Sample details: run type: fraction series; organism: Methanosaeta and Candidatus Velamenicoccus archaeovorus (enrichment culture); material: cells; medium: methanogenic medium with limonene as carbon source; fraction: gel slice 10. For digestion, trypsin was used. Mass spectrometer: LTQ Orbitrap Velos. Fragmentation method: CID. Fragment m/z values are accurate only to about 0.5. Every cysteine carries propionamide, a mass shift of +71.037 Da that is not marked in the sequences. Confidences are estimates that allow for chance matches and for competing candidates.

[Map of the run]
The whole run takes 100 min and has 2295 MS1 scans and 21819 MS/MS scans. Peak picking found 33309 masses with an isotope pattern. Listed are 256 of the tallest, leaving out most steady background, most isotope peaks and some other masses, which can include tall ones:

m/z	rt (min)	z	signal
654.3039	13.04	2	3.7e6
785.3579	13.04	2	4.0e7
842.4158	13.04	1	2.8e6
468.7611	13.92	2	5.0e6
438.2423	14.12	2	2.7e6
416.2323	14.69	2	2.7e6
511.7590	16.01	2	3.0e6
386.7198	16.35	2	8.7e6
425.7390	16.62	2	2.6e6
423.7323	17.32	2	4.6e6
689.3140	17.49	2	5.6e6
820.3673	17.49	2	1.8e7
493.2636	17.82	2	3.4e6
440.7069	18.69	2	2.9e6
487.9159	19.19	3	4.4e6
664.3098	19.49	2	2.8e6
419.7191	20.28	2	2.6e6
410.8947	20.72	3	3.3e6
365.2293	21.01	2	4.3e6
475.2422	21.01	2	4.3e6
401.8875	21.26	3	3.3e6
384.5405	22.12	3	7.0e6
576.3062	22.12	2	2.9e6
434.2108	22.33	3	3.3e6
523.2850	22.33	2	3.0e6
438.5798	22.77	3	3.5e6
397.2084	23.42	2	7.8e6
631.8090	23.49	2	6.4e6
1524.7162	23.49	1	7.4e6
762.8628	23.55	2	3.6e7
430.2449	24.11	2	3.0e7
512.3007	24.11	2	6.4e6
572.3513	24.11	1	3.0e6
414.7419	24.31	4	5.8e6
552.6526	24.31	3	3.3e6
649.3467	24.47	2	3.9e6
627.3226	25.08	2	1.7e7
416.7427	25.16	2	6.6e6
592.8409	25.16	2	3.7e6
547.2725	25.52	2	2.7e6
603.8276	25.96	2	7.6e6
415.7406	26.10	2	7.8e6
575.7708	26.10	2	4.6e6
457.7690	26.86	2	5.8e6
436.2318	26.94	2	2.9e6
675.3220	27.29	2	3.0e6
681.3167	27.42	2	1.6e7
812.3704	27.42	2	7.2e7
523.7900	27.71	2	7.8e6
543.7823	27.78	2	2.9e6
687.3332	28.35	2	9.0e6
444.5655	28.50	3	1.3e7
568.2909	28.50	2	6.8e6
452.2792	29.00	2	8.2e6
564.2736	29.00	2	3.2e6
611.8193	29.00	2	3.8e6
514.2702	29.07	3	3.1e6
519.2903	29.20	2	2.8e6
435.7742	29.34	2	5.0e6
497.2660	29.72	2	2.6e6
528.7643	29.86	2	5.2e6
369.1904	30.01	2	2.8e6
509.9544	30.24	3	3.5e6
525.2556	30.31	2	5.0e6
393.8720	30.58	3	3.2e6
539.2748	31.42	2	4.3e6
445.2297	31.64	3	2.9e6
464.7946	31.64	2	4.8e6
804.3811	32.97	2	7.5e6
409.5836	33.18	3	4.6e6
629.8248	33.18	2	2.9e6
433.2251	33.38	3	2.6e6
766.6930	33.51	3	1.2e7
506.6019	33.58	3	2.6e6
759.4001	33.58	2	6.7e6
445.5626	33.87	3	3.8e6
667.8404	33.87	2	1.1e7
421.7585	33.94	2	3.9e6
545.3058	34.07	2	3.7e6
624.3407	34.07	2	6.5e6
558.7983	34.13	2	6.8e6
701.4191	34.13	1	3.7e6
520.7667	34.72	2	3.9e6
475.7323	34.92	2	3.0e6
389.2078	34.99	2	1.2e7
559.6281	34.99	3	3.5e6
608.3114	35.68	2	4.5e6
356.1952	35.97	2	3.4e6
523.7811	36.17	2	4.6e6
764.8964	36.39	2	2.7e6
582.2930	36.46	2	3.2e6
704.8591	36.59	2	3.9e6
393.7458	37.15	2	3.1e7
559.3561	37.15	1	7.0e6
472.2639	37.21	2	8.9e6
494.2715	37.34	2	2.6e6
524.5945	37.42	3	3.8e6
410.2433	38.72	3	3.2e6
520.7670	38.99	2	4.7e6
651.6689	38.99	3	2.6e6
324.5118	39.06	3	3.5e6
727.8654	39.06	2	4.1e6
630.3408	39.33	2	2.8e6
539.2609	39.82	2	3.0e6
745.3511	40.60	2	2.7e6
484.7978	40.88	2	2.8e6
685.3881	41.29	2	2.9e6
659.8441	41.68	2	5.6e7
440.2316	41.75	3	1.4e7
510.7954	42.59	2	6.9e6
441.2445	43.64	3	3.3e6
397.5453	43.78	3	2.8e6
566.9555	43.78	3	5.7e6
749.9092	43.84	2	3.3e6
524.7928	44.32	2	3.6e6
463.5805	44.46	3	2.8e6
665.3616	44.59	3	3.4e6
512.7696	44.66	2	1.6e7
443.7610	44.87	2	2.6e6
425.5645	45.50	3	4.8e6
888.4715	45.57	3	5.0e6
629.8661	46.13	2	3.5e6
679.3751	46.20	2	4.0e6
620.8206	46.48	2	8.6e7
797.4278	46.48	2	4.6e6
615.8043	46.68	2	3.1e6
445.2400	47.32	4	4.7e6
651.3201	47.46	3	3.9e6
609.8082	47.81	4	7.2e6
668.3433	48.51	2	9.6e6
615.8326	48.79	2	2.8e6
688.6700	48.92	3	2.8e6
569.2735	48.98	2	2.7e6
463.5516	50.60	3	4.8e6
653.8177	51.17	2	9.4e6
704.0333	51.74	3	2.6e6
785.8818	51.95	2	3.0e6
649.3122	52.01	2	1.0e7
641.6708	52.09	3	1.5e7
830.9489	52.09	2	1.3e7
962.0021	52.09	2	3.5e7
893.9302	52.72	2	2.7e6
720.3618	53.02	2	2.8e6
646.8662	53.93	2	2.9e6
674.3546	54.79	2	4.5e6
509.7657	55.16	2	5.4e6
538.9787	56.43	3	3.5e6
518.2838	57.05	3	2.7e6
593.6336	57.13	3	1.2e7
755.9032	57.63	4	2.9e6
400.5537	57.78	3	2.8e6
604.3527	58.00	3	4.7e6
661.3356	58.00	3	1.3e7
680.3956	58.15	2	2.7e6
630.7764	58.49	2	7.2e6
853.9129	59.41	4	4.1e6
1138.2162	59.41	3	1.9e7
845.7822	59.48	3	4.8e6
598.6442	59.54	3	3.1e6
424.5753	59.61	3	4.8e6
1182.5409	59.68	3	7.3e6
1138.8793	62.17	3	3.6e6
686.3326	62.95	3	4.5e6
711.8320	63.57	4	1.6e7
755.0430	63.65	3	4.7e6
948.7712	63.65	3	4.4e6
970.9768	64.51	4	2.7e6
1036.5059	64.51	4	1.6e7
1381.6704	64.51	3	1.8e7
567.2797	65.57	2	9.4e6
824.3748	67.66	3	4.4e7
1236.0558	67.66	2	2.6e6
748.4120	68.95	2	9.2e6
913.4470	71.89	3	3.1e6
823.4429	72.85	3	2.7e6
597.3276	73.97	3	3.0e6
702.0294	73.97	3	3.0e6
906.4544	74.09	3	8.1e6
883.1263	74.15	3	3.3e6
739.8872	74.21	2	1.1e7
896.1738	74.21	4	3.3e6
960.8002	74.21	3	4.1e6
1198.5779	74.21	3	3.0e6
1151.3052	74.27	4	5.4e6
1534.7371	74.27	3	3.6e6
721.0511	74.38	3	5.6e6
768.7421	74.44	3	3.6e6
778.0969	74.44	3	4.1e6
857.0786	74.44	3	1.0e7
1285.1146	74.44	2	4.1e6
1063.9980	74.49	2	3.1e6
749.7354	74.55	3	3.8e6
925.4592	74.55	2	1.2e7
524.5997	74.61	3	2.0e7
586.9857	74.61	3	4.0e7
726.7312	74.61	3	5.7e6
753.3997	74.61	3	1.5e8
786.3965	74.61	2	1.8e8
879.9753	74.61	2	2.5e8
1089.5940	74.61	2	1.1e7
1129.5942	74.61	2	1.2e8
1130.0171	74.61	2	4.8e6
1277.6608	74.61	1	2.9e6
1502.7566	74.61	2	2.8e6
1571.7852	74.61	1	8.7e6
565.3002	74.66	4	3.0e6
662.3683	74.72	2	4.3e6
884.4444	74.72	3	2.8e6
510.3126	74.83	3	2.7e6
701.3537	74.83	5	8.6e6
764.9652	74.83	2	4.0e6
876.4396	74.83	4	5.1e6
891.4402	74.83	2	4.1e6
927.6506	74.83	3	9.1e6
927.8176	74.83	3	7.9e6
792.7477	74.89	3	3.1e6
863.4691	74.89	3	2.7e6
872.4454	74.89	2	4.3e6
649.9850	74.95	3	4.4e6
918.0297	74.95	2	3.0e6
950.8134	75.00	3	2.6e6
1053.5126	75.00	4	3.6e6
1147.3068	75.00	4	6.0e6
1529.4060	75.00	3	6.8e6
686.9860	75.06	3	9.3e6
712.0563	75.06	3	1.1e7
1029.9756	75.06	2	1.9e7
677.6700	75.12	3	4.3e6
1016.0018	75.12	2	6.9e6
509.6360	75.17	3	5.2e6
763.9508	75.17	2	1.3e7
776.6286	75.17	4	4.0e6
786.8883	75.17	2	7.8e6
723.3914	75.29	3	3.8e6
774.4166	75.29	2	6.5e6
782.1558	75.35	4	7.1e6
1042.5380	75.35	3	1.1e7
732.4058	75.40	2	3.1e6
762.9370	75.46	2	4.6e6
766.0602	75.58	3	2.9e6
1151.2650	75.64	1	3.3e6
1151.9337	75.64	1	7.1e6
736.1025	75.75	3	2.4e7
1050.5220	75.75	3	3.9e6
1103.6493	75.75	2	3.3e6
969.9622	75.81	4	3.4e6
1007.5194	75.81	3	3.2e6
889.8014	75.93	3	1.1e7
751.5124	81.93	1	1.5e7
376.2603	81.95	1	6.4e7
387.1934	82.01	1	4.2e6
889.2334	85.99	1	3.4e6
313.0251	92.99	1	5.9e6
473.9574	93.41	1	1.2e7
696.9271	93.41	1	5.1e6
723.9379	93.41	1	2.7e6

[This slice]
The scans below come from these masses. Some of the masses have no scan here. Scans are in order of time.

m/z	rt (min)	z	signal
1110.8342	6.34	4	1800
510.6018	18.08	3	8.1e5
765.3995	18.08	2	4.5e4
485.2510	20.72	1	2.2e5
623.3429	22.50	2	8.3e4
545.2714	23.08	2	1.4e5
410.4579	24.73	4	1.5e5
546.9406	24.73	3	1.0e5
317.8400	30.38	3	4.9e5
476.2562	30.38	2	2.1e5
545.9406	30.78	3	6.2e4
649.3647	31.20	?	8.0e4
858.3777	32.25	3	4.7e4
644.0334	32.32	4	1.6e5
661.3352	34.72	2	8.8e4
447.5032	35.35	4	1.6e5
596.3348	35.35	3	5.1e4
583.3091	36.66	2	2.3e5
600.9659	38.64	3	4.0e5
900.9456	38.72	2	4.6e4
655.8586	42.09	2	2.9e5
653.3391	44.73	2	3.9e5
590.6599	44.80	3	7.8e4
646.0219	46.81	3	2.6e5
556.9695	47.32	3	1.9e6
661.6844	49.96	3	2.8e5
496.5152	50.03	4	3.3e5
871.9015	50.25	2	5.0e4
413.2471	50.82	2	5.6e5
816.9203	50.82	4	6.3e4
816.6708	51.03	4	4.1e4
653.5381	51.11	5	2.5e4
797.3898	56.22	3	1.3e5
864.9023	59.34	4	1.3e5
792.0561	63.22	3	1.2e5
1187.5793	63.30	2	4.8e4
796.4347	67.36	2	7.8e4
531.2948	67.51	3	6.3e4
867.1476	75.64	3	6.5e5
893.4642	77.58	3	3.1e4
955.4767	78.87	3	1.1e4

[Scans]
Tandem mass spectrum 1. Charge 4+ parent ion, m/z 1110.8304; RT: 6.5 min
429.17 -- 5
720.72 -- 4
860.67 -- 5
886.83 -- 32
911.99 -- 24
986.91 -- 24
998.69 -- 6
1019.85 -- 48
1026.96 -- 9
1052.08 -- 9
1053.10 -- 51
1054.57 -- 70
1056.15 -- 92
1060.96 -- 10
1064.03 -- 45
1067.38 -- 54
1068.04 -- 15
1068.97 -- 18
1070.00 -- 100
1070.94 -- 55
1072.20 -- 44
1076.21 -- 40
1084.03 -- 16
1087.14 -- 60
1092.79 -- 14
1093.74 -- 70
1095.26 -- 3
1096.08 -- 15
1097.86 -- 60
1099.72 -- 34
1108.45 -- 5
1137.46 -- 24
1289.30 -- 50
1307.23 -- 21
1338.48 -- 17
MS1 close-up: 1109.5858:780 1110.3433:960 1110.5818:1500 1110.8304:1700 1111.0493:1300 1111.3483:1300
Leading candidate: unassigned

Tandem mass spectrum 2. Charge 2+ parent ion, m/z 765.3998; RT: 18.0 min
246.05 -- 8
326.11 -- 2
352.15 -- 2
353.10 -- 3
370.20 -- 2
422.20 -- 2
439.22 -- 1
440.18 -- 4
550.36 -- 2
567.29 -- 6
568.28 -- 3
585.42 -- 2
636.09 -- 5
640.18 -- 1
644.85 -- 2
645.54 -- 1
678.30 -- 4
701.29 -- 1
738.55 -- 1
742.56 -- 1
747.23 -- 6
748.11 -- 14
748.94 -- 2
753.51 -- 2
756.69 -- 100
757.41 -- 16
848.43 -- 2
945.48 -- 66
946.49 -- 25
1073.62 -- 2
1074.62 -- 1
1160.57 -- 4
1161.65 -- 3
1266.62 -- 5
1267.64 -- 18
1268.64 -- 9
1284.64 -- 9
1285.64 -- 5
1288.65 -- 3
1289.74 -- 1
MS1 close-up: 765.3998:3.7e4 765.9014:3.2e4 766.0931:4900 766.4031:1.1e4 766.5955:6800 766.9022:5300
Leading candidate: QIQSKPGLSTEDAR
Chance of being right: 0.99
Explained peaks:
  246.05 y2
  352.15 b3-H2O
  353.10 b3-NH3
  370.20 b3
  439.22 b4-H2O
  440.18 b4-NH3
  567.29 b5-H2O
  644.85 y12++
  678.30 y6
  756.69 prec-H2O++
  848.43 y8
  945.48 y9
  946.49 y9 M+1
  1160.57 y11
  1161.65 y11 M+1
  1266.62 b12-H2O
  1267.64 b12-NH3
  1268.64 b12-NH3 M+1
  1284.64 b12
  1285.64 b12 M+1
  1288.65 y12
  1289.74 y12 M+1

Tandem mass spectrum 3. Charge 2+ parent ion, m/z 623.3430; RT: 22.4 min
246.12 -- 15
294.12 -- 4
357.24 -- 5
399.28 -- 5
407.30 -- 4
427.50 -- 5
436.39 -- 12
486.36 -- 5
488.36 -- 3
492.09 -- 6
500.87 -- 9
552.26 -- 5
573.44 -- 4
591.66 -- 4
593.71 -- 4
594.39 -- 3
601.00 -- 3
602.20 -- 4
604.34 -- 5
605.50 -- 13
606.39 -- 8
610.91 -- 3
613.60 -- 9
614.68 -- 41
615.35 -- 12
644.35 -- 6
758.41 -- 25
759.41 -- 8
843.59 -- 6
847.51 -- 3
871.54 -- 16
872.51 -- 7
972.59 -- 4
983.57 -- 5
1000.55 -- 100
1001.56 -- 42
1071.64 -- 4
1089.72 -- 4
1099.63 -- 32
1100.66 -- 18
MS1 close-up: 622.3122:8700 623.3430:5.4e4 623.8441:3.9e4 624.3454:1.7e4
Leading candidate: REISSANLEVK
Chance of being right: 0.99
Explained peaks:
  246.12 y2
  357.24 y3-H2O
  399.28 b3
  436.39 b8++
  486.36 b4
  488.36 y4
  500.87 b9++
  573.44 b5
  614.68 prec-H2O++
  644.35 b6
  758.41 b7
  759.41 b7 M+1
  843.59 a8
  847.51 y8
  871.54 b8
  872.51 b8 M+1
  972.59 a9
  983.57 b9-NH3
  1000.55 b9
  1001.56 b9 M+1
  1089.72 y10
  1099.63 b10
  1100.66 b10 M+1

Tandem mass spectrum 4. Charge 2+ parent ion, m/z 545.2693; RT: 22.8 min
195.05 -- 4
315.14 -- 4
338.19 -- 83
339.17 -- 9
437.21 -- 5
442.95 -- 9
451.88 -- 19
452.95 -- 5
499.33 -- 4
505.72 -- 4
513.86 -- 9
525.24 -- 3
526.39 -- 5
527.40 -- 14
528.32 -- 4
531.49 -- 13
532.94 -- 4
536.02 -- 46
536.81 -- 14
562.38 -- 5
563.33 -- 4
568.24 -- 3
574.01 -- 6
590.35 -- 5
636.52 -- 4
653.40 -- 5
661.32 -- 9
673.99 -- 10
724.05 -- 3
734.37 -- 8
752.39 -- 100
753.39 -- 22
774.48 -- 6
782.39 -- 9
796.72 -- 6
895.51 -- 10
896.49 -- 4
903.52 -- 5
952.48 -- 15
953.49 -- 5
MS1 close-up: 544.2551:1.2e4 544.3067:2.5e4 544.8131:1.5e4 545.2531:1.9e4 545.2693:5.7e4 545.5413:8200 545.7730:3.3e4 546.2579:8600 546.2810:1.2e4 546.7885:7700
Leading candidate: HGLETVDYR
Chance of being right: 0.99
Explained peaks:
  195.05 b2
  338.19 y2
  437.21 b4
  536.02 prec-H2O++
  653.40 y5
  734.37 b7-H2O
  752.39 b7
  753.39 b7 M+1
  782.39 y6
  895.51 y7
  896.49 y7 M+1
  952.48 y8
  953.49 y8 M+1

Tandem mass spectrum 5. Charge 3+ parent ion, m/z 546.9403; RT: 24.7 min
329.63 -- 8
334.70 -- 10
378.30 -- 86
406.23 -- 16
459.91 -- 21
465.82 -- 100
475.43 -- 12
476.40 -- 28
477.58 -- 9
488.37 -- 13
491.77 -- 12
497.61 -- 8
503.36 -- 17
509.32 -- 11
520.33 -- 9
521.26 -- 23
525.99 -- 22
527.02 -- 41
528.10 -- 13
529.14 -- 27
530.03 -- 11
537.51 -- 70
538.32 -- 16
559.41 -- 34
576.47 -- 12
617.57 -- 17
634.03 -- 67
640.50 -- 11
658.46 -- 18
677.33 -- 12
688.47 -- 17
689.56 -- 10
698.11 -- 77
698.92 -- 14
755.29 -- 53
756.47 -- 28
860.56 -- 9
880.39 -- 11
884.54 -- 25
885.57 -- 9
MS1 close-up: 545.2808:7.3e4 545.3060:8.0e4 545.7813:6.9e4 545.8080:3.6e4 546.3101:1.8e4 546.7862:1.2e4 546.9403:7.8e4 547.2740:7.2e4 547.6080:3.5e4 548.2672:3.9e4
Leading candidate: MIKDVTPVPHN[+0.9840]GCR
Chance of being right: 0.98
Explained peaks:
  378.30 y6++
  406.23 y3
  465.82 y12+++
  476.40 y8++
  488.37 b4
  491.77 b9++
  521.26 y4
  527.02 y9++
  576.47 y10++
  617.57 b11++
  634.03 y11++
  658.46 y5
  688.47 b6
  689.56 b6 M+1
  698.11 y12++
  755.29 y6
  756.47 y6 M+1
  884.54 b8
  885.57 b8 M+1

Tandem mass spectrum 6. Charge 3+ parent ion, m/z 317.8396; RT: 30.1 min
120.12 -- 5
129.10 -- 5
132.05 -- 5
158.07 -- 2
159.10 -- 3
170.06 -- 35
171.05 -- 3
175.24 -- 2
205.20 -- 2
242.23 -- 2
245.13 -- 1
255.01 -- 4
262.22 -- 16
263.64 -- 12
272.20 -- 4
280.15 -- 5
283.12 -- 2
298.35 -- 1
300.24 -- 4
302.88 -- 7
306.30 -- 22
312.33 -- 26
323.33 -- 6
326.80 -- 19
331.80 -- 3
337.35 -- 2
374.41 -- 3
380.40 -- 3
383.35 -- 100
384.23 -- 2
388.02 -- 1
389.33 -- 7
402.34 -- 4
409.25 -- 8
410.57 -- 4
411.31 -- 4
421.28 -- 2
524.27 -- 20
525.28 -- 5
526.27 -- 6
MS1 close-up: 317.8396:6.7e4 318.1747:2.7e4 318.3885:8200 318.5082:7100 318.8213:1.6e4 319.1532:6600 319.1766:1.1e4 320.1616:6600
Leading candidate: WIKDFSR
Chance of being right: 0.99
Explained peaks:
  120.12 imm(F)
  175.24 y1
  262.22 y2
  263.64 b4-NH3++ or b4-H2O++
  300.24 b2
  326.80 y5++
  383.35 y6++
  409.25 y3
  411.31 b3-NH3
  524.27 y4

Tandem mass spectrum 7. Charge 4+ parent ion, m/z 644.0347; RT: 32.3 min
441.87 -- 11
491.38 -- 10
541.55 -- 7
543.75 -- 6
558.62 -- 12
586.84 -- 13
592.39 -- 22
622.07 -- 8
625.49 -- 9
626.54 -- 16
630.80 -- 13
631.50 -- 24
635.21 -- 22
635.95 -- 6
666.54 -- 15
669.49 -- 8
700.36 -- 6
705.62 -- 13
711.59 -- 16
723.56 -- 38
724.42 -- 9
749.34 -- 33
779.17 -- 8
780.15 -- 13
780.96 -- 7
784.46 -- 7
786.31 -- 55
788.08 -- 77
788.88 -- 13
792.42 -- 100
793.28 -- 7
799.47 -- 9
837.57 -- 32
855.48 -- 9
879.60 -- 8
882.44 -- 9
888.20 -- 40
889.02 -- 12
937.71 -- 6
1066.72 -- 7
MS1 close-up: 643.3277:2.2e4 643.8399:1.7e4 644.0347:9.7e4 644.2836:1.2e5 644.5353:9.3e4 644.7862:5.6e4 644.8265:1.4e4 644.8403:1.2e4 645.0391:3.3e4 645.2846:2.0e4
Leading candidate: AQELEEVTVENACAQHGCHPHE
Chance of being right: 0.99
Explained peaks:
  543.75 y9++
  558.62 y14+++
  592.39 y15+++
  625.49 y16+++
  630.80 y10++
  666.54 y11++
  700.36 b6
  711.59 y18+++
  723.56 y12++
  749.34 y19+++
  780.15 b14++
  788.08 y13++
  792.42 y20+++
  799.47 b7
  837.57 y14++
  882.44 b8-H2O
  888.20 y15++
  937.71 y16++
  1066.72 y18++

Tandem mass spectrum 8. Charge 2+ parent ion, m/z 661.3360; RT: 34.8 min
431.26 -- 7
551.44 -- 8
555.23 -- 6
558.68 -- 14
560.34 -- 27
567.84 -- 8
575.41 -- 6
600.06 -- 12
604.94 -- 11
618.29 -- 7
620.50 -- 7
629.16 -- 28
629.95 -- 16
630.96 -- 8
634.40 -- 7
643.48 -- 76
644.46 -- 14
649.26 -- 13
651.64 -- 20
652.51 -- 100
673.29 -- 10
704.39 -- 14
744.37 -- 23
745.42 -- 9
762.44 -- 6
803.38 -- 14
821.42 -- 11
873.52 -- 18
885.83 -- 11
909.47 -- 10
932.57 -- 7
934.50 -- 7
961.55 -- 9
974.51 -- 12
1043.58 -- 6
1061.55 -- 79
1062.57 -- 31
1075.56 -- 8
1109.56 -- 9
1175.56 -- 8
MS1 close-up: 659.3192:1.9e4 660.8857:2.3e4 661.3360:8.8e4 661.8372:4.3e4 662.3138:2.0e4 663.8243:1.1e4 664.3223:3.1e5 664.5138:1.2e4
Leading candidate: LM[+15.9949]STEAIENAVK
Chance of being right: 0.99
Explained peaks:
  560.34 y5
  604.94 y11++
  649.26 b6
  652.51 prec-H2O++
  673.29 y6
  744.37 y7 or b7-H2O
  762.44 b7
  873.52 y8
  974.51 y9
  1043.58 y10-H2O
  1061.55 y10
  1062.57 y10 M+1
  1175.56 b11

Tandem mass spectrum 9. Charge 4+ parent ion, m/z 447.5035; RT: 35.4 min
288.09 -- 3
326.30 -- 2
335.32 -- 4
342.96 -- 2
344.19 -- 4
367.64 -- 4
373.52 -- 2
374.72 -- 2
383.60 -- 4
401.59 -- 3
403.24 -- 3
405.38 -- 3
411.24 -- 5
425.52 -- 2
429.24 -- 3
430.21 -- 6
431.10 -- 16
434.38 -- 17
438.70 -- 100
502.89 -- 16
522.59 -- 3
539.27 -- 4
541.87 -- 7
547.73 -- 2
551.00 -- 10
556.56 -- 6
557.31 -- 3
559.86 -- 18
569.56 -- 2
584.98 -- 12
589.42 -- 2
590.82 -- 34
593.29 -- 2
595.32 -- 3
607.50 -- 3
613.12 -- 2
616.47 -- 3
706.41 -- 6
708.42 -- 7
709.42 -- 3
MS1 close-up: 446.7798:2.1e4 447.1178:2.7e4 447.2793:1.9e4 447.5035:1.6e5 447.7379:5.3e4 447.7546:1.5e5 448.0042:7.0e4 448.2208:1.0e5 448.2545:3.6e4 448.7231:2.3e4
Leading candidate: QKLADLNTTDLEVAKK
Chance of being right: 0.99
Explained peaks:
  502.89 y9++
  551.00 b10++ or y10-H2O++
  559.86 y10++

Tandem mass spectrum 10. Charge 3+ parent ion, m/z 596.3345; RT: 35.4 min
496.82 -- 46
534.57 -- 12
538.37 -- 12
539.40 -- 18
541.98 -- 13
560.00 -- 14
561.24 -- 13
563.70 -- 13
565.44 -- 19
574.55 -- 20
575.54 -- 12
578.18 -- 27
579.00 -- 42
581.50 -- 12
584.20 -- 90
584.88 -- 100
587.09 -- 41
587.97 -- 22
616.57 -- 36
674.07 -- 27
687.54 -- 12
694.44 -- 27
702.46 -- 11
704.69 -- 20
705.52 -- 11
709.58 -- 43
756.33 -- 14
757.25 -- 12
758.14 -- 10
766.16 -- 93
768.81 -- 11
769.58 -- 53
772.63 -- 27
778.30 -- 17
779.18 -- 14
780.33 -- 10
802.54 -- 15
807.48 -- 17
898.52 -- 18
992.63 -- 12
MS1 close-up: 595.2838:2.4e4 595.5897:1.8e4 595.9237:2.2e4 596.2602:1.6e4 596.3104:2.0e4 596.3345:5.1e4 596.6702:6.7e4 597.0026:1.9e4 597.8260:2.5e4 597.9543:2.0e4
Leading candidate: QKLADLNTTDLEVAKK
Chance of being right: 0.99
Explained peaks:
  538.37 b5-H2O
  560.00 y10++
  574.55 y5
  616.57 y11++
  674.07 y12++
  687.54 y6
  709.58 y13++
  766.16 y14++
  802.54 y7

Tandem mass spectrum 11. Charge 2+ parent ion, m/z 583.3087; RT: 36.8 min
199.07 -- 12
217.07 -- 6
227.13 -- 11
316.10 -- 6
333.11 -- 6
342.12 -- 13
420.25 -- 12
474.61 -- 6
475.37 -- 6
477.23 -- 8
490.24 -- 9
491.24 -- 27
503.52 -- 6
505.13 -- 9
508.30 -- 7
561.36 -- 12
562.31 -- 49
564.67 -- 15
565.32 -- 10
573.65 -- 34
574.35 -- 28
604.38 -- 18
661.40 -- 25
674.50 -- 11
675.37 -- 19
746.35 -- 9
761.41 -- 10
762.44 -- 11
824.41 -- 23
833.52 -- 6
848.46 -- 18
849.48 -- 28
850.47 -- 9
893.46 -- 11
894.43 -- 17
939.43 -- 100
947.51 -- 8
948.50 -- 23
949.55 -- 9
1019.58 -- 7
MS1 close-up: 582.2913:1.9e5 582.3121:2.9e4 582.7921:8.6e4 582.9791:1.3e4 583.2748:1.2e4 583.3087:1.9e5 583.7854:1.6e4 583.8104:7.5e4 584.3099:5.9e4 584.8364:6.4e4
Leading candidate: LLDYVAASGEK
Chance of being right: 0.99
Explained peaks:
  199.07 a2
  227.13 b2
  316.10 y3-NH3
  333.11 y3
  342.12 b3
  420.25 y4
  477.23 a4
  491.24 y5
  505.13 b4
  562.31 y6
  574.35 prec-H2O++
  604.38 b5
  661.40 y7
  675.37 b6
  746.35 b7
  824.41 y8
  833.52 b8
  939.43 y9
  1019.58 b10

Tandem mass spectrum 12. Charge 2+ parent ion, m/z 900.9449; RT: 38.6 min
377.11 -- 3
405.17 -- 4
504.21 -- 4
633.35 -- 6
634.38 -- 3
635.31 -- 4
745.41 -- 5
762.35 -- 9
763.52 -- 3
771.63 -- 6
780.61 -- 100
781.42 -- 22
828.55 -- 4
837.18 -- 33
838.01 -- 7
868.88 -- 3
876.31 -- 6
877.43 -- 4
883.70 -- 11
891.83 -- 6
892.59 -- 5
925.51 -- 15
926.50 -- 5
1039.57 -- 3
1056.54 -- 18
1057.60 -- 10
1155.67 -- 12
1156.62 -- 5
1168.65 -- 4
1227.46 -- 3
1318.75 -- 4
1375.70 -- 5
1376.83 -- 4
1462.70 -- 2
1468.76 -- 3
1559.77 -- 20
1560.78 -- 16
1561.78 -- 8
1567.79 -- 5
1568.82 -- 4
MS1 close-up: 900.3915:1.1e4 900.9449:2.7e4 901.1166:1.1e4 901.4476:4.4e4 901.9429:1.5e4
Leading candidate: KLPSGYVMYEANDVSK
Chance of being right: 0.99
Explained peaks:
  633.35 y6
  762.35 y7
  763.52 y7 M+1
  780.61 y14++
  837.18 y15++
  925.51 y8
  926.50 y8 M+1
  1039.57 b9
  1056.54 y9
  1057.60 y9 M+1
  1155.67 y10
  1156.62 y10 M+1
  1168.65 b10
  1318.75 y11
  1375.70 y12
  1376.83 y12 M+1
  1462.70 y13
  1468.76 b13
  1559.77 y14
  1560.78 y14 M+1
  1567.79 b14
  1568.82 b14 M+1

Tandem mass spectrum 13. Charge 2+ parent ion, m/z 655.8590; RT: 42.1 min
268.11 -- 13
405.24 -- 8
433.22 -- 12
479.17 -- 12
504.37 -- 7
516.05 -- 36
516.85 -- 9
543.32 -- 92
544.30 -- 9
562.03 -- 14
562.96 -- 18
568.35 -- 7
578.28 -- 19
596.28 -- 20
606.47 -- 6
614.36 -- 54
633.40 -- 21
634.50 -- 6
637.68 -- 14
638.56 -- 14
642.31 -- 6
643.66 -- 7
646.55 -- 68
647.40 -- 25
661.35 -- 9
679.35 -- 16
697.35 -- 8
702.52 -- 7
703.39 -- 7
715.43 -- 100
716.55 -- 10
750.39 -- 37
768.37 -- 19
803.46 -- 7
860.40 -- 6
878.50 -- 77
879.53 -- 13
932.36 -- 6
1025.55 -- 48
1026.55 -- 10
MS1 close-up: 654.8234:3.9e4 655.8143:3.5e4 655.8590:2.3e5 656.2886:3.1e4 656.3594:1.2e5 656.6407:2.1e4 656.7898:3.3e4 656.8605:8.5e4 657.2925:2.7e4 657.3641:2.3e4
Leading candidate: VSVFYTAPTAVR
Chance of being right: 0.99
Explained peaks:
  268.11 b3-H2O
  405.24 a4
  433.22 b4
  504.37 y9-H2O++
  543.32 y5
  544.30 y5 M+1
  562.96 y10++
  568.35 a5
  578.28 b5-H2O
  596.28 b5
  606.47 y11++
  614.36 y6
  646.55 prec-H2O++
  679.35 b6-H2O
  697.35 b6
  715.43 y7
  716.55 y7 M+1
  750.39 b7-H2O
  768.37 b7
  860.40 y8-H2O
  878.50 y8
  879.53 y8 M+1
  1025.55 y9
  1026.55 y9 M+1

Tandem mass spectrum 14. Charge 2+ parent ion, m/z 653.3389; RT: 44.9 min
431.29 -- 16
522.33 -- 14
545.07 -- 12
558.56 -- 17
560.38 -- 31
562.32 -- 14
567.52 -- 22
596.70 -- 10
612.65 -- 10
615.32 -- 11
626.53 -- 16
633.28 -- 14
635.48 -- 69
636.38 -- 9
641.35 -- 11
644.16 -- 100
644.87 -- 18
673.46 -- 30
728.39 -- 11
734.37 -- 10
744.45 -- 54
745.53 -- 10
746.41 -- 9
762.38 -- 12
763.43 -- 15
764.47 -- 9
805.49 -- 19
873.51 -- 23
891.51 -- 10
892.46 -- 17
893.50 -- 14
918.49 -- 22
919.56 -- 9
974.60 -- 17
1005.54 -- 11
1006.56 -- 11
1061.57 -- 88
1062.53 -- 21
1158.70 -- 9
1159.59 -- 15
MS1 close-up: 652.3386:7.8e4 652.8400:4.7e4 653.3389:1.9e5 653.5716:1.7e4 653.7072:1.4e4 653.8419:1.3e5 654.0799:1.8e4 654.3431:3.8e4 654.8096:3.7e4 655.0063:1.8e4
Relative to scan 8, the neutral mass is about 15.99 Da lighter. The peaks in common include scan 8's y5, y6, y8, y9 and y10. Shifted by that mass: scan 8's b6 to 633.28, b11 to 1159.59.
Leading candidate: LMSTEAIENAVK
Chance of being right: 0.99
Explained peaks:
  431.29 y4
  560.38 y5
  562.32 b5
  615.32 b6-H2O
  633.28 b6
  644.16 prec-H2O++
  673.46 y6
  728.39 b7-H2O
  744.45 y7
  745.53 y7 M+1
  873.51 y8
  974.60 y9
  1061.57 y10
  1062.53 y10 M+1
  1159.59 b11

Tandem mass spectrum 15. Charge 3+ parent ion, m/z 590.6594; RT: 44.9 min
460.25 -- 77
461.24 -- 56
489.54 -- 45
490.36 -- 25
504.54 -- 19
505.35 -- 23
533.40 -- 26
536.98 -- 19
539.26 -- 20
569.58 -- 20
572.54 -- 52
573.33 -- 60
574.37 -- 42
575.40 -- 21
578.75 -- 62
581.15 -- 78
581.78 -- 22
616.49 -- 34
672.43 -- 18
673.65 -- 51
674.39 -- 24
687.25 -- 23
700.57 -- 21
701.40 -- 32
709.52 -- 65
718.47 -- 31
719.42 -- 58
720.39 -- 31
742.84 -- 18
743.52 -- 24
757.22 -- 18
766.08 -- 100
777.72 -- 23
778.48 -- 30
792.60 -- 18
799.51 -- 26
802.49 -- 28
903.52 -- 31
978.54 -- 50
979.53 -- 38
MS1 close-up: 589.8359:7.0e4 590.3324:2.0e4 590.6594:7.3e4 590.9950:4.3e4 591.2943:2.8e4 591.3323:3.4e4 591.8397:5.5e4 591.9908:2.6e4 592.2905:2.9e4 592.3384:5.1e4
Against scan 10, the neutral mass is about 17.03 Da lighter. Shared peaks include scan 10's y6, y7, y11++, y13++ and y14++.
Leading candidate: [-17.0265]-QKLADLNTTDLEVAKK
Chance of being right: 0.99
Explained peaks:
  533.40 b10-H2O++
  539.26 b5
  616.49 y11++
  687.25 y6
  700.57 y13-H2O++
  709.52 y13++
  766.08 y14++
  802.49 y7
  903.52 y8

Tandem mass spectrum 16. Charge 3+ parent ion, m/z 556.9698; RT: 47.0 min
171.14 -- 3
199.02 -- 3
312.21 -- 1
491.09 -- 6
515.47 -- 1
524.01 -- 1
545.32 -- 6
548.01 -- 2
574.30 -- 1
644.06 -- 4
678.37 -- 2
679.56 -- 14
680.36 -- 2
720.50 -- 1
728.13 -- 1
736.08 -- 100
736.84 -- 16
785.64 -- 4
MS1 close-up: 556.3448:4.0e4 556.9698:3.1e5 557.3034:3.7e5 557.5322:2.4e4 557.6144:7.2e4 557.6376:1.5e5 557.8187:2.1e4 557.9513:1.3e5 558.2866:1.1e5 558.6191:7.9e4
Leading candidate: VVLAQETHIPDFTAK
Chance of being right: 0.90
Explained peaks:
  171.14 a2
  199.02 b2
  312.21 b3
  491.09 y13+++
  644.06 y11++
  678.37 y6
  679.56 y12++
  736.08 y13++
  785.64 y14++

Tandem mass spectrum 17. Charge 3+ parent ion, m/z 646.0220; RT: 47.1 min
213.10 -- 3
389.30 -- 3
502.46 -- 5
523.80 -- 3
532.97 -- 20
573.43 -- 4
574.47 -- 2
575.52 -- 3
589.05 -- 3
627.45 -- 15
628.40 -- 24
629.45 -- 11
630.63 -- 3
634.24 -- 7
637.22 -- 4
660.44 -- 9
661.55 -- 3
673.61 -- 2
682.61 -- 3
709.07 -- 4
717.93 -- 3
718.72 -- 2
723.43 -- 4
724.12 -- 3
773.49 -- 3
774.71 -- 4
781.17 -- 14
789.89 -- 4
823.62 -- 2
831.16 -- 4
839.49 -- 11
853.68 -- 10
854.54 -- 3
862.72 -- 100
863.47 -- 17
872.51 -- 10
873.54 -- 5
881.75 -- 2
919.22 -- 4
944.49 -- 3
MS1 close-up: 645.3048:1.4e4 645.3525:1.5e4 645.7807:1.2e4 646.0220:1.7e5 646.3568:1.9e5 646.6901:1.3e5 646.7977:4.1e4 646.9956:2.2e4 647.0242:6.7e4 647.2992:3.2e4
Leading candidate: VLYDGKPVPGSYSAIITR
Chance of being right: 0.99
Explained peaks:
  213.10 b2
  389.30 y3
  502.46 y4
  532.97 y10++
  573.43 y5
  660.44 y6
  661.55 y6 M+1
  682.61 b13++
  717.93 b14++
  723.43 y14++
  773.49 b7
  774.71 b15++
  781.17 y15++
  823.62 y7
  831.16 b16++
  853.68 y16-H2O++
  862.72 y16++
  872.51 b8
  873.54 b8 M+1
  881.75 b17++
  919.22 y17++

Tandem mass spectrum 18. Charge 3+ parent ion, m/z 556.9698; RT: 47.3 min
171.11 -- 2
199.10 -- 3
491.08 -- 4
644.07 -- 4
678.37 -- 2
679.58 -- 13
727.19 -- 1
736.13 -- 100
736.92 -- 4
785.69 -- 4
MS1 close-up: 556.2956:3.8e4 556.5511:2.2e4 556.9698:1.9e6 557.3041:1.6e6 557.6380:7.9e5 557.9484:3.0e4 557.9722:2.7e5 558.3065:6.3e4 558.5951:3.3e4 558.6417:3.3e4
Same precursor as scan 16 and at about the same time. Shared peaks include that scan's b2, y6, y11++, y12++, y13++, y13+++ and y14++.
Leading candidate: VVLAQETHIPDFTAK
Chance of being right: 0.90
Explained peaks:
  171.11 a2
  199.10 b2
  491.08 y13+++
  644.07 y11++
  678.37 y6
  679.58 y12++
  736.13 y13++
  785.69 y14++

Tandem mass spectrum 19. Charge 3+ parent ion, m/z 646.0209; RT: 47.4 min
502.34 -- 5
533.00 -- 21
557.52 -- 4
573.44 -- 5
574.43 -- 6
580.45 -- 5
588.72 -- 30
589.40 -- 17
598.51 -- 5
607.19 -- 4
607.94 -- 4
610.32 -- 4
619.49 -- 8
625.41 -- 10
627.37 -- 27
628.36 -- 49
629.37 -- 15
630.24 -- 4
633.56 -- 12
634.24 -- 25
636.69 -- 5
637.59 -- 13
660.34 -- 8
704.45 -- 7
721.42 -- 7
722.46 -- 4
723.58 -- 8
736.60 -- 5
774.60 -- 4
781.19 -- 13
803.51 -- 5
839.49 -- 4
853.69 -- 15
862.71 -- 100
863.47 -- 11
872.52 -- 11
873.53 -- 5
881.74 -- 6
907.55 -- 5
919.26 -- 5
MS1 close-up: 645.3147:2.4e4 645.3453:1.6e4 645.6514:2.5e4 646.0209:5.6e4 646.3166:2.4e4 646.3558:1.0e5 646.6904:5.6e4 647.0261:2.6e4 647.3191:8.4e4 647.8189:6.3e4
Same precursor as scan 17 and at about the same time. Shared peaks include scan 17's b15++, y4, y6, y10++, y14++, y15++, y16++ and y17++.
Leading candidate: VLYDGKPVPGSYSAIITR
Chance of being right: 0.99
Explained peaks:
  502.34 y4
  533.00 y10++
  557.52 b11++
  660.34 y6
  723.58 y14++
  774.60 b15++
  781.19 y15++
  853.69 y16-H2O++
  862.71 y16++
  872.52 b8
  873.53 b8 M+1
  919.26 y17++

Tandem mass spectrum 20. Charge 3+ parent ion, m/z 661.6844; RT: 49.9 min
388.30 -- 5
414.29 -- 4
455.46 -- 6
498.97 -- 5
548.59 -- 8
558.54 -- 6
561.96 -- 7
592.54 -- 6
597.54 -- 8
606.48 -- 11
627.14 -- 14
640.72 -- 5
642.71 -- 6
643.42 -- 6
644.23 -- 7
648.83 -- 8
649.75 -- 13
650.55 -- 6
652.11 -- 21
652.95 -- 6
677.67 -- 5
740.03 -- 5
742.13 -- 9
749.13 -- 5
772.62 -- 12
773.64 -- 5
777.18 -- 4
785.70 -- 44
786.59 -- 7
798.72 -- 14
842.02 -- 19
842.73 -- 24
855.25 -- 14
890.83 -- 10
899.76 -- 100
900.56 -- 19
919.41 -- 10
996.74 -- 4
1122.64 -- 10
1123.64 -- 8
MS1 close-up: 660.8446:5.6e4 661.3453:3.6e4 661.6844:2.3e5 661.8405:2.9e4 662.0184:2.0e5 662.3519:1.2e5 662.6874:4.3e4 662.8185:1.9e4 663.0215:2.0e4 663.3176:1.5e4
Leading candidate: GKDLSEEEVSHITAVLQK
Chance of being right: 0.99
Explained peaks:
  388.30 y3
  414.29 b4
  455.46 y8++
  498.97 y9++
  548.59 y10++
  558.54 y5
  597.54 b11-H2O++
  606.48 b11++
  677.67 y12++
  740.03 b14-H2O++
  742.13 y13++
  749.13 b14++
  772.62 y7
  773.64 y7 M+1
  785.70 y14++
  798.72 b15++
  842.02 y15++
  855.25 b16++
  899.76 y16++
  919.41 b17++
  996.74 y9

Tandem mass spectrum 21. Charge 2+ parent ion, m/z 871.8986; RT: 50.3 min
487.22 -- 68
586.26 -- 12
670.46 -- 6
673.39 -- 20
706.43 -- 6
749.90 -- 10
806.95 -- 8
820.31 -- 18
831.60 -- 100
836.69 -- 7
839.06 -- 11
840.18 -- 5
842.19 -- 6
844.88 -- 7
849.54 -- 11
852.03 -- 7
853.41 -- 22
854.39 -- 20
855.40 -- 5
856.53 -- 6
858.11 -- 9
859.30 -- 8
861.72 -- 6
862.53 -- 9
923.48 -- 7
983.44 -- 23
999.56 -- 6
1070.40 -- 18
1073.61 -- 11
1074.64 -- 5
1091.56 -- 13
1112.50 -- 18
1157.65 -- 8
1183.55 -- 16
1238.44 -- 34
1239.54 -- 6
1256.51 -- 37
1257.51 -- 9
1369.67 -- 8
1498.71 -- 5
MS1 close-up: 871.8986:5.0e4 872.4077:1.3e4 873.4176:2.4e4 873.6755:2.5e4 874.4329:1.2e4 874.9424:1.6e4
Leading candidate: IMEGEAEYFSVPNEK
Chance of being right: 0.99
Explained peaks:
  487.22 y4
  586.26 y5
  673.39 y6
  749.90 y13++
  820.31 y7
  923.48 b8
  983.44 y8
  1070.40 b9
  1112.50 y9
  1157.65 b10
  1183.55 y10
  1238.44 b11-H2O
  1256.51 b11
  1257.51 b11 M+1
  1369.67 y12
  1498.71 y13

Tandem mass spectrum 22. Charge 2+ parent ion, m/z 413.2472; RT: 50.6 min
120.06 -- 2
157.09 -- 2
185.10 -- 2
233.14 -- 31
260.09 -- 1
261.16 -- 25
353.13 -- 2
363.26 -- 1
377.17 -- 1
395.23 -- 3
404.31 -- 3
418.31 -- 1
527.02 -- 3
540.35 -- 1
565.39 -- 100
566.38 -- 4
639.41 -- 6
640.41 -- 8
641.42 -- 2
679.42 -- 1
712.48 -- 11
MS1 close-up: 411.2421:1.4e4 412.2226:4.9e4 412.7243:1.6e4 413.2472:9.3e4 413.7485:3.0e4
Leading candidate: LFFSALK
Chance of being right: 0.99
Explained peaks:
  120.06 imm(F)
  233.14 a2
  261.16 b2
  404.31 prec-H2O++
  565.39 y5
  566.38 b5
  679.42 b6
  712.48 y6

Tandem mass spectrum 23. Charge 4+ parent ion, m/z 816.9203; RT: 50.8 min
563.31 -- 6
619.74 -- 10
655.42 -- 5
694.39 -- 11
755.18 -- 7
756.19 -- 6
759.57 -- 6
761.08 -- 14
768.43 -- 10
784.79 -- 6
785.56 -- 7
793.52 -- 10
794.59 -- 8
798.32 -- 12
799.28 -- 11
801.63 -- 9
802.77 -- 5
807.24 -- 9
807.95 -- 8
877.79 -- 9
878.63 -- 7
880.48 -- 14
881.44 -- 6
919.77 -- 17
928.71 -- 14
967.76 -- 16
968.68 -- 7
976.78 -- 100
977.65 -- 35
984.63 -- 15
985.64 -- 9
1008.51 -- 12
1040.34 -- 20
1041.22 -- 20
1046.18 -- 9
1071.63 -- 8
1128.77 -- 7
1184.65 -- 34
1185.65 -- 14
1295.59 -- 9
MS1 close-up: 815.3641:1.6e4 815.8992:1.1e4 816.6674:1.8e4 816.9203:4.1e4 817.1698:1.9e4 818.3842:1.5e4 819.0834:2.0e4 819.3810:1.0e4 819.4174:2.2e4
Leading candidate: RLQEQLSESIKPTMITIGTEQSTEMREK at M+1
Chance of being right: 0.99
Explained peaks:
  563.31 y4
  655.42 b5
  694.39 y18+++
  761.08 y20+++
  768.43 b6
  793.52 y6
  877.79 y15++ or b15++
  880.48 y7
  881.44 y7 M+1
  928.71 b16++
  976.78 y17++
  984.63 b8
  985.64 b8 M+1
  1008.51 y8
  1071.63 b9
  1128.77 b20++
  1184.65 b10
  1185.65 b10 M+1
  1295.59 y11

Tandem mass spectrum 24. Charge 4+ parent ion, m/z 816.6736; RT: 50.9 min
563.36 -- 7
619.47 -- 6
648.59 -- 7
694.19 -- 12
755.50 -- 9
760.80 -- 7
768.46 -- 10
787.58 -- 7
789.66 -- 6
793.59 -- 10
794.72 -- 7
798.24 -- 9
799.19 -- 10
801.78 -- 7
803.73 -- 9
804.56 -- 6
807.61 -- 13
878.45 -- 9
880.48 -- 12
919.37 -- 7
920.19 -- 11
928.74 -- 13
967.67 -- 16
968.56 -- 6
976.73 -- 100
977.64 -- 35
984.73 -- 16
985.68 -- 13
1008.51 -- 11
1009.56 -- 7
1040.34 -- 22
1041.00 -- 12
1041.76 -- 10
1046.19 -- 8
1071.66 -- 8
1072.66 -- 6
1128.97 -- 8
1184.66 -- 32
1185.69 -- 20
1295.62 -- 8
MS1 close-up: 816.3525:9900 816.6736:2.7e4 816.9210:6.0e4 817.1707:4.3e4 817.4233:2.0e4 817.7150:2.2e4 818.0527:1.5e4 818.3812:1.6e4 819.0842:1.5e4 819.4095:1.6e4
Leading candidate: RLQEQLSESIKPTMITIGTEQSTEMREK
Chance of being right: 0.99
Explained peaks:
  563.36 y4
  648.59 y11++
  694.19 y18+++
  760.80 y20+++
  768.46 b6
  878.45 b15++
  880.48 y7
  928.74 b16++
  967.67 y17-H2O++ or b8-NH3
  976.73 y17++
  1008.51 y8
  1009.56 y8 M+1
  1041.00 y18++
  1071.66 b9
  1072.66 b9 M+1
  1128.97 b20++
  1184.66 b10
  1185.69 b10 M+1
  1295.62 y11

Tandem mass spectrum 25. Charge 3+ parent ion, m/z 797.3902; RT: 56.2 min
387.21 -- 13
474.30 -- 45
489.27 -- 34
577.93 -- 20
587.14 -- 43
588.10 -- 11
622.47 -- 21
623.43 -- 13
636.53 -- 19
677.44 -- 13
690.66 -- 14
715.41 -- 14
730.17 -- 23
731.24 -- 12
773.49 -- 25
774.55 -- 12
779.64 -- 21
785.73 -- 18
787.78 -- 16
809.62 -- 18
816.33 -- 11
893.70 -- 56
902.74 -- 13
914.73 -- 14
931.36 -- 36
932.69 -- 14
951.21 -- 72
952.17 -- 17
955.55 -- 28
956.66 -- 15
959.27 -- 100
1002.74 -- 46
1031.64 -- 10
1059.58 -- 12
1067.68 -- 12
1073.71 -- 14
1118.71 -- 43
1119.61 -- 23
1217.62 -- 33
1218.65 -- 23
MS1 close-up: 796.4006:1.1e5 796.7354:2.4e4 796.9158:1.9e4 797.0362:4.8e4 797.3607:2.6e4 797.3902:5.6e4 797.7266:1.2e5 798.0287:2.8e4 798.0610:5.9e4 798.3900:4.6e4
Leading candidate: GVESQGM[+15.9949]LLAASDDAGVSVLSPDR
Chance of being right: 0.90
Explained peaks:
  387.21 y3
  474.30 y4
  587.14 y5
  588.10 y5 M+1
  677.44 a7
  773.49 y7
  774.55 y7 M+1
  809.62 b17++
  893.70 b19-H2O++
  902.74 b19++
  931.36 b9
  959.27 b20++
  1002.74 b21++ or b10
  1073.71 b11

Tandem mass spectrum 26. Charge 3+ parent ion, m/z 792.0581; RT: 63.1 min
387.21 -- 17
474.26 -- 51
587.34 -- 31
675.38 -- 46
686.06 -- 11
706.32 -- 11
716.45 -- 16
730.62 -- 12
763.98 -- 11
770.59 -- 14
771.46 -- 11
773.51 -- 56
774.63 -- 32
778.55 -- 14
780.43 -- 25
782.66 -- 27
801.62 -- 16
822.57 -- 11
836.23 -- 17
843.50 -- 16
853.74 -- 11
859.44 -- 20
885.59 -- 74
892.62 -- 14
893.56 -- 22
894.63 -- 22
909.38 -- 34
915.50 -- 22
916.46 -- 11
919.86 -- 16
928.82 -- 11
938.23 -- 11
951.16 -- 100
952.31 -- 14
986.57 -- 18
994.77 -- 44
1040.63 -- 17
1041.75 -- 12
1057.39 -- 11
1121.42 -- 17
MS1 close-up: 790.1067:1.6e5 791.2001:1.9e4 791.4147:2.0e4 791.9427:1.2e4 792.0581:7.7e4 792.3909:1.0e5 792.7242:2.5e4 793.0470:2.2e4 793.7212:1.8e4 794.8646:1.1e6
Compared with scan 25, this peptide measures about 16.00 Da lighter. Shared peaks include that scan's y3, y4, y5 and y7. Moved by the same mass, divided by the ion's charge: scan 25's b9 to 915.50, b17++ to 801.62, b20++ to 951.16.
Leading candidate: GVESQGMLLAASDDAGVSVLSPDR
Chance of being right: 0.90
Explained peaks:
  387.21 y3
  474.26 y4
  587.34 y5
  686.06 y14-H2O++
  730.62 y15++
  773.51 y7
  774.63 y7 M+1
  801.62 b17++
  843.50 y17++
  885.59 b19-H2O++
  909.38 y18++
  915.50 b9
  916.46 b9 M+1
  951.16 b20++
  986.57 b10
  994.77 b21++
  1040.63 b11-NH3
  1041.75 b11-NH3 M+1

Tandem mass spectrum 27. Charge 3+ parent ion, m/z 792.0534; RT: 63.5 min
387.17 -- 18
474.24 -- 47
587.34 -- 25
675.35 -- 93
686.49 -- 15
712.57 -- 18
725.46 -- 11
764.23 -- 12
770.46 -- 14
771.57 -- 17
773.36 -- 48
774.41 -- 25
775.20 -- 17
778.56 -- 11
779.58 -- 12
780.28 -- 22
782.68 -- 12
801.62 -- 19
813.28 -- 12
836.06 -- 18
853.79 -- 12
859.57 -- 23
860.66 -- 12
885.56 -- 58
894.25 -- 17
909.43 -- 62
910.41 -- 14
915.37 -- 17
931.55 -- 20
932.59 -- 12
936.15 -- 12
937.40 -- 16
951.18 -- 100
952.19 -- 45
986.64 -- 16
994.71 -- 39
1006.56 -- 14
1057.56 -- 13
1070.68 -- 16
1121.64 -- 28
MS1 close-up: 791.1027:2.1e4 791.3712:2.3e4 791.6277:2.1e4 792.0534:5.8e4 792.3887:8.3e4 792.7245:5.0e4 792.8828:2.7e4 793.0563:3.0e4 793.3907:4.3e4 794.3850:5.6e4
The same precursor as scan 26 and at about the same time. The peaks in common include scan 26's b17++, b20++, b21++, y3, y4, y5, y7 and y18++.
Leading candidate: GVESQGMLLAASDDAGVSVLSPDR
Chance of being right: 0.90
Explained peaks:
  387.17 y3
  474.24 y4
  587.34 y5
  686.49 y6 or y14-NH3++
  773.36 y7
  801.62 b17++
  836.06 b18-H2O++
  885.56 b19-H2O++
  909.43 y18++
  915.37 b9
  937.40 y19++
  951.18 b20++
  986.64 b10
  994.71 b21++
  1057.56 b11

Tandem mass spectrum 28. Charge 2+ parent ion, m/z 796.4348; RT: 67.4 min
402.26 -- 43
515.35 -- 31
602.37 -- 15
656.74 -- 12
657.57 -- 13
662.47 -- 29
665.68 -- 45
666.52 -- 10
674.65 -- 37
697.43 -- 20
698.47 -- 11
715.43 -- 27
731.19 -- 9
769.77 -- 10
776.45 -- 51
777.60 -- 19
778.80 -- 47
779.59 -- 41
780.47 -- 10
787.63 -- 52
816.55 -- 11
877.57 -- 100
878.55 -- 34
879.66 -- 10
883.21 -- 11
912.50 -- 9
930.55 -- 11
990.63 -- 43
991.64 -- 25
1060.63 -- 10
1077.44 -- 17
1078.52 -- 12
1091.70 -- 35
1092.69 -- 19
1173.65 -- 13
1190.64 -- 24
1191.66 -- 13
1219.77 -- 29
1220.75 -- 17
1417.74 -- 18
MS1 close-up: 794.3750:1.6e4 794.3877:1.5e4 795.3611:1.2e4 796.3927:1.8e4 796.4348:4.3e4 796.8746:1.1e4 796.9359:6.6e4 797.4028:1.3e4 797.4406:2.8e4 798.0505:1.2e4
Leading candidate: MLQQTLTNFINLR
Chance of being right: 0.99
Explained peaks:
  402.26 y3
  515.35 y4
  602.37 b5
  662.47 y5
  674.65 y11++
  697.43 b6-H2O
  698.47 b6-H2O M+1
  715.43 b6
  731.19 y12++
  776.45 y6
  777.60 y6 M+1
  787.63 prec-H2O++
  816.55 b7
  877.57 y7
  878.55 y7 M+1
  912.50 b8-H2O
  930.55 b8
  990.63 y8
  991.64 y8 M+1
  1060.63 b9-NH3
  1077.44 b9
  1078.52 b9 M+1
  1091.70 y9
  1092.69 y9 M+1
  1173.65 b10-NH3
  1190.64 b10
  1191.66 b10 M+1
  1219.77 y10
  1220.75 y10 M+1
  1417.74 b12

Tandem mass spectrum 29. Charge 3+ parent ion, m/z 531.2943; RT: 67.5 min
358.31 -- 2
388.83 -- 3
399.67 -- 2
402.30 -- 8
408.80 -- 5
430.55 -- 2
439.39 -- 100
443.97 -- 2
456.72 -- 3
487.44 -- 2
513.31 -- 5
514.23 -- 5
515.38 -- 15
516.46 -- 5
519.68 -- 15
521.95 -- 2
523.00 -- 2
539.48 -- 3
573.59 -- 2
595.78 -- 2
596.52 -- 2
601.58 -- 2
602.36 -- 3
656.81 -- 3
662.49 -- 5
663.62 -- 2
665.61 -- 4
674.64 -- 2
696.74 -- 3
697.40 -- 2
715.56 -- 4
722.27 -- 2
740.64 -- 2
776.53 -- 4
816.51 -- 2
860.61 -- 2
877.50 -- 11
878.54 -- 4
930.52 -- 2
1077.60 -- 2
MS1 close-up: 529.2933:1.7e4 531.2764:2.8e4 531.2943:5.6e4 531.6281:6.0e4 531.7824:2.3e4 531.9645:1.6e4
The same neutral mass as scan 28, at another charge and at about the same time. Recurring here: that scan's b7, b8, b9, y3, y4, y5, y6 and y7.
Leading candidate: MLQQTLTNFINLR
Chance of being right: 0.99
Explained peaks:
  388.83 y6++
  402.30 y3
  408.80 b7++
  439.39 y7++
  515.38 y4
  516.46 y4 M+1
  539.48 b9++
  595.78 b10++
  602.36 b5
  662.49 y5
  663.62 y5 M+1
  665.61 y11-H2O++
  715.56 b6
  776.53 y6
  816.51 b7
  877.50 y7
  878.54 y7 M+1
  930.52 b8
  1077.60 b9

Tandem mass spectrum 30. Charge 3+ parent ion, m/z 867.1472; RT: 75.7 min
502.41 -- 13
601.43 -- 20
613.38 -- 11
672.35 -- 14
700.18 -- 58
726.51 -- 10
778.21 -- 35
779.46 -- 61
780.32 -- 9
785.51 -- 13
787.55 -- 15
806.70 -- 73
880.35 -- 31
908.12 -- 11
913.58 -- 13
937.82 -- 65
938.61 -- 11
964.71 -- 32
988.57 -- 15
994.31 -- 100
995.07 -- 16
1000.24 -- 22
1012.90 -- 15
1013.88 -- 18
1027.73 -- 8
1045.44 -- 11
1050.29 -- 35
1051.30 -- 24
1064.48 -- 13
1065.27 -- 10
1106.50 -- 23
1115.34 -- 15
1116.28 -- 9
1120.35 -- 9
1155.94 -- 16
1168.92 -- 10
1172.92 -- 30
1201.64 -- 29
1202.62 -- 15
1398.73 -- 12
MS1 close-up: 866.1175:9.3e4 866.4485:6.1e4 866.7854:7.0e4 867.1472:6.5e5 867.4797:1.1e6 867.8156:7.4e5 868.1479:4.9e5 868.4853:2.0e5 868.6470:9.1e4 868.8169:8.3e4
Leading candidate: AALDEIIDFGRPQFIQLAVLVDR
Chance of being right: 0.99
Explained peaks:
  502.41 y4
  601.43 y5
  613.38 b6
  672.35 y6
  700.18 y12++
  726.51 b7
  778.21 y13++
  785.51 y7
  787.55 b14++
  806.70 y14++
  880.35 y15++
  908.12 b16++
  913.58 y8
  937.82 y16++
  964.71 b17++
  988.57 b9
  994.31 y17++
  1000.24 b18++
  1045.44 b10
  1115.34 y19++
  1155.94 b21++
  1172.92 y20++
  1201.64 b11
  1202.62 b11 M+1
  1398.73 y12 or a13

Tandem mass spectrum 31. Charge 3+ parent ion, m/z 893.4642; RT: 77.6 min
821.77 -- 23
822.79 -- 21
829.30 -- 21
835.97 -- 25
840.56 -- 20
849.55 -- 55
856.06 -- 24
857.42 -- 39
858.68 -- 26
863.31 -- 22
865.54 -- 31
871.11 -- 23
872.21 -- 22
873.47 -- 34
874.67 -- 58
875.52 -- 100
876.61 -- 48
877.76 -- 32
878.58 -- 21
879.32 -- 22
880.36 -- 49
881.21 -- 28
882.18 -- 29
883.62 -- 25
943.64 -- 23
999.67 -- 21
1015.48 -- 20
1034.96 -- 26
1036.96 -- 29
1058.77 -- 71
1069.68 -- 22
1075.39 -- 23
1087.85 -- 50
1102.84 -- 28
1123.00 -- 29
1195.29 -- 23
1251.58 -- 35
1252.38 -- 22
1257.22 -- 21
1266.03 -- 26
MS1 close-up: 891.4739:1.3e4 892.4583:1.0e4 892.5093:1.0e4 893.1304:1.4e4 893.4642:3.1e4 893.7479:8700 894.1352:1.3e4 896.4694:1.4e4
Leading candidate: no peptide assigned

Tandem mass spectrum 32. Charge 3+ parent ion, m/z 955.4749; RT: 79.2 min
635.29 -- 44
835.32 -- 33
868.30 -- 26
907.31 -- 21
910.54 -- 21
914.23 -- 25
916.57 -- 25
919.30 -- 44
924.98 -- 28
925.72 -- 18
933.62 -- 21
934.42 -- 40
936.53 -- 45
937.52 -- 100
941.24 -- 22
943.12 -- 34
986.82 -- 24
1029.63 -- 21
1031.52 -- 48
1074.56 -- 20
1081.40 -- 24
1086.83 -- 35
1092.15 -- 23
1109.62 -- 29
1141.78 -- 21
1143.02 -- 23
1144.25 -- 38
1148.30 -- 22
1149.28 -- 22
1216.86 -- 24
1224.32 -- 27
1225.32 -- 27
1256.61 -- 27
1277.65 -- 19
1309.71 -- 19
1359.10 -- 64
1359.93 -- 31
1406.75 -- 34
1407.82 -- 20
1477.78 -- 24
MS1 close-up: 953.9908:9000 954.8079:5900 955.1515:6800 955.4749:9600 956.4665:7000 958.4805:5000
Leading candidate: DISVYIN[+0.9840]SPGGSVTSGLAIYDTMQFVK at M+1
Chance of being right: 0.80
Other possibilities: DISVYINSPGGSVTSGLAIYDTMQFVK at M+2, probability 0.05
A deamidated peptide is hard to tell from a heavier isotope of the unmodified one.
Explained peaks (top candidate):
  868.30 y7
  937.52 y18++
  1029.63 y20++
  1031.52 y8
  1086.83 y21++
  1359.10 b26++

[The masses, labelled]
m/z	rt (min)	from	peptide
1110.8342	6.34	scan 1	unlabelled
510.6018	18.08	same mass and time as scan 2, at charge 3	QIQSKPGLSTEDAR
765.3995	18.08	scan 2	QIQSKPGLSTEDAR
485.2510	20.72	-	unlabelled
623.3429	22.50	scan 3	REISSANLEVK
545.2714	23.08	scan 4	HGLETVDYR
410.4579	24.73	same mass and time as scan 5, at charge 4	MIKDVTPVPHN[+0.9840]GCR
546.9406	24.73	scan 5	MIKDVTPVPHN[+0.9840]GCR
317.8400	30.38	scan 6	WIKDFSR
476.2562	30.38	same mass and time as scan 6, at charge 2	WIKDFSR
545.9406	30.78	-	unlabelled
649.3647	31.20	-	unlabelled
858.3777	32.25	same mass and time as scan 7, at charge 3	AQELEEVTVENACAQHGCHPHE
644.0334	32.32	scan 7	AQELEEVTVENACAQHGCHPHE
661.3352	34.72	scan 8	LM[+15.9949]STEAIENAVK
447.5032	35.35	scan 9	QKLADLNTTDLEVAKK
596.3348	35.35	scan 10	QKLADLNTTDLEVAKK
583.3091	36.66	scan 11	LLDYVAASGEK
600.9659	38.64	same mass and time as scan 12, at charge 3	KLPSGYVMYEANDVSK
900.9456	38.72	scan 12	KLPSGYVMYEANDVSK
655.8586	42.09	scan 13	VSVFYTAPTAVR
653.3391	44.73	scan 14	LMSTEAIENAVK
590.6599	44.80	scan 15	[-17.0265]-QKLADLNTTDLEVAKK
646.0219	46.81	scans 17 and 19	VLYDGKPVPGSYSAIITR
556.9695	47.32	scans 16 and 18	VVLAQETHIPDFTAK
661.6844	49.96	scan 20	GKDLSEEEVSHITAVLQK
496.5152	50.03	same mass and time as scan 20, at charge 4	GKDLSEEEVSHITAVLQK
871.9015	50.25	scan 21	IMEGEAEYFSVPNEK
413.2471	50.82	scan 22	LFFSALK
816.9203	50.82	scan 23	RLQEQLSESIKPTMITIGTEQSTEMREK at M+1
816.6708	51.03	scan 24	RLQEQLSESIKPTMITIGTEQSTEMREK
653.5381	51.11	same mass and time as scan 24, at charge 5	RLQEQLSESIKPTMITIGTEQSTEMREK
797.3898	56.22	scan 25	GVESQGM[+15.9949]LLAASDDAGVSVLSPDR
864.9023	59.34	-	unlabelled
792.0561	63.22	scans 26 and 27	GVESQGMLLAASDDAGVSVLSPDR
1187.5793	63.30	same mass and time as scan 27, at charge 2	GVESQGMLLAASDDAGVSVLSPDR
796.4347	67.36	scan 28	MLQQTLTNFINLR
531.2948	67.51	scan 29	MLQQTLTNFINLR
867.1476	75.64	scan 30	AALDEIIDFGRPQFIQLAVLVDR
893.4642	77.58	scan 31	unlabelled
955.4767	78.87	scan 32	DISVYIN[+0.9840]SPGGSVTSGLAIYDTMQFVK at M+1 (uncertain)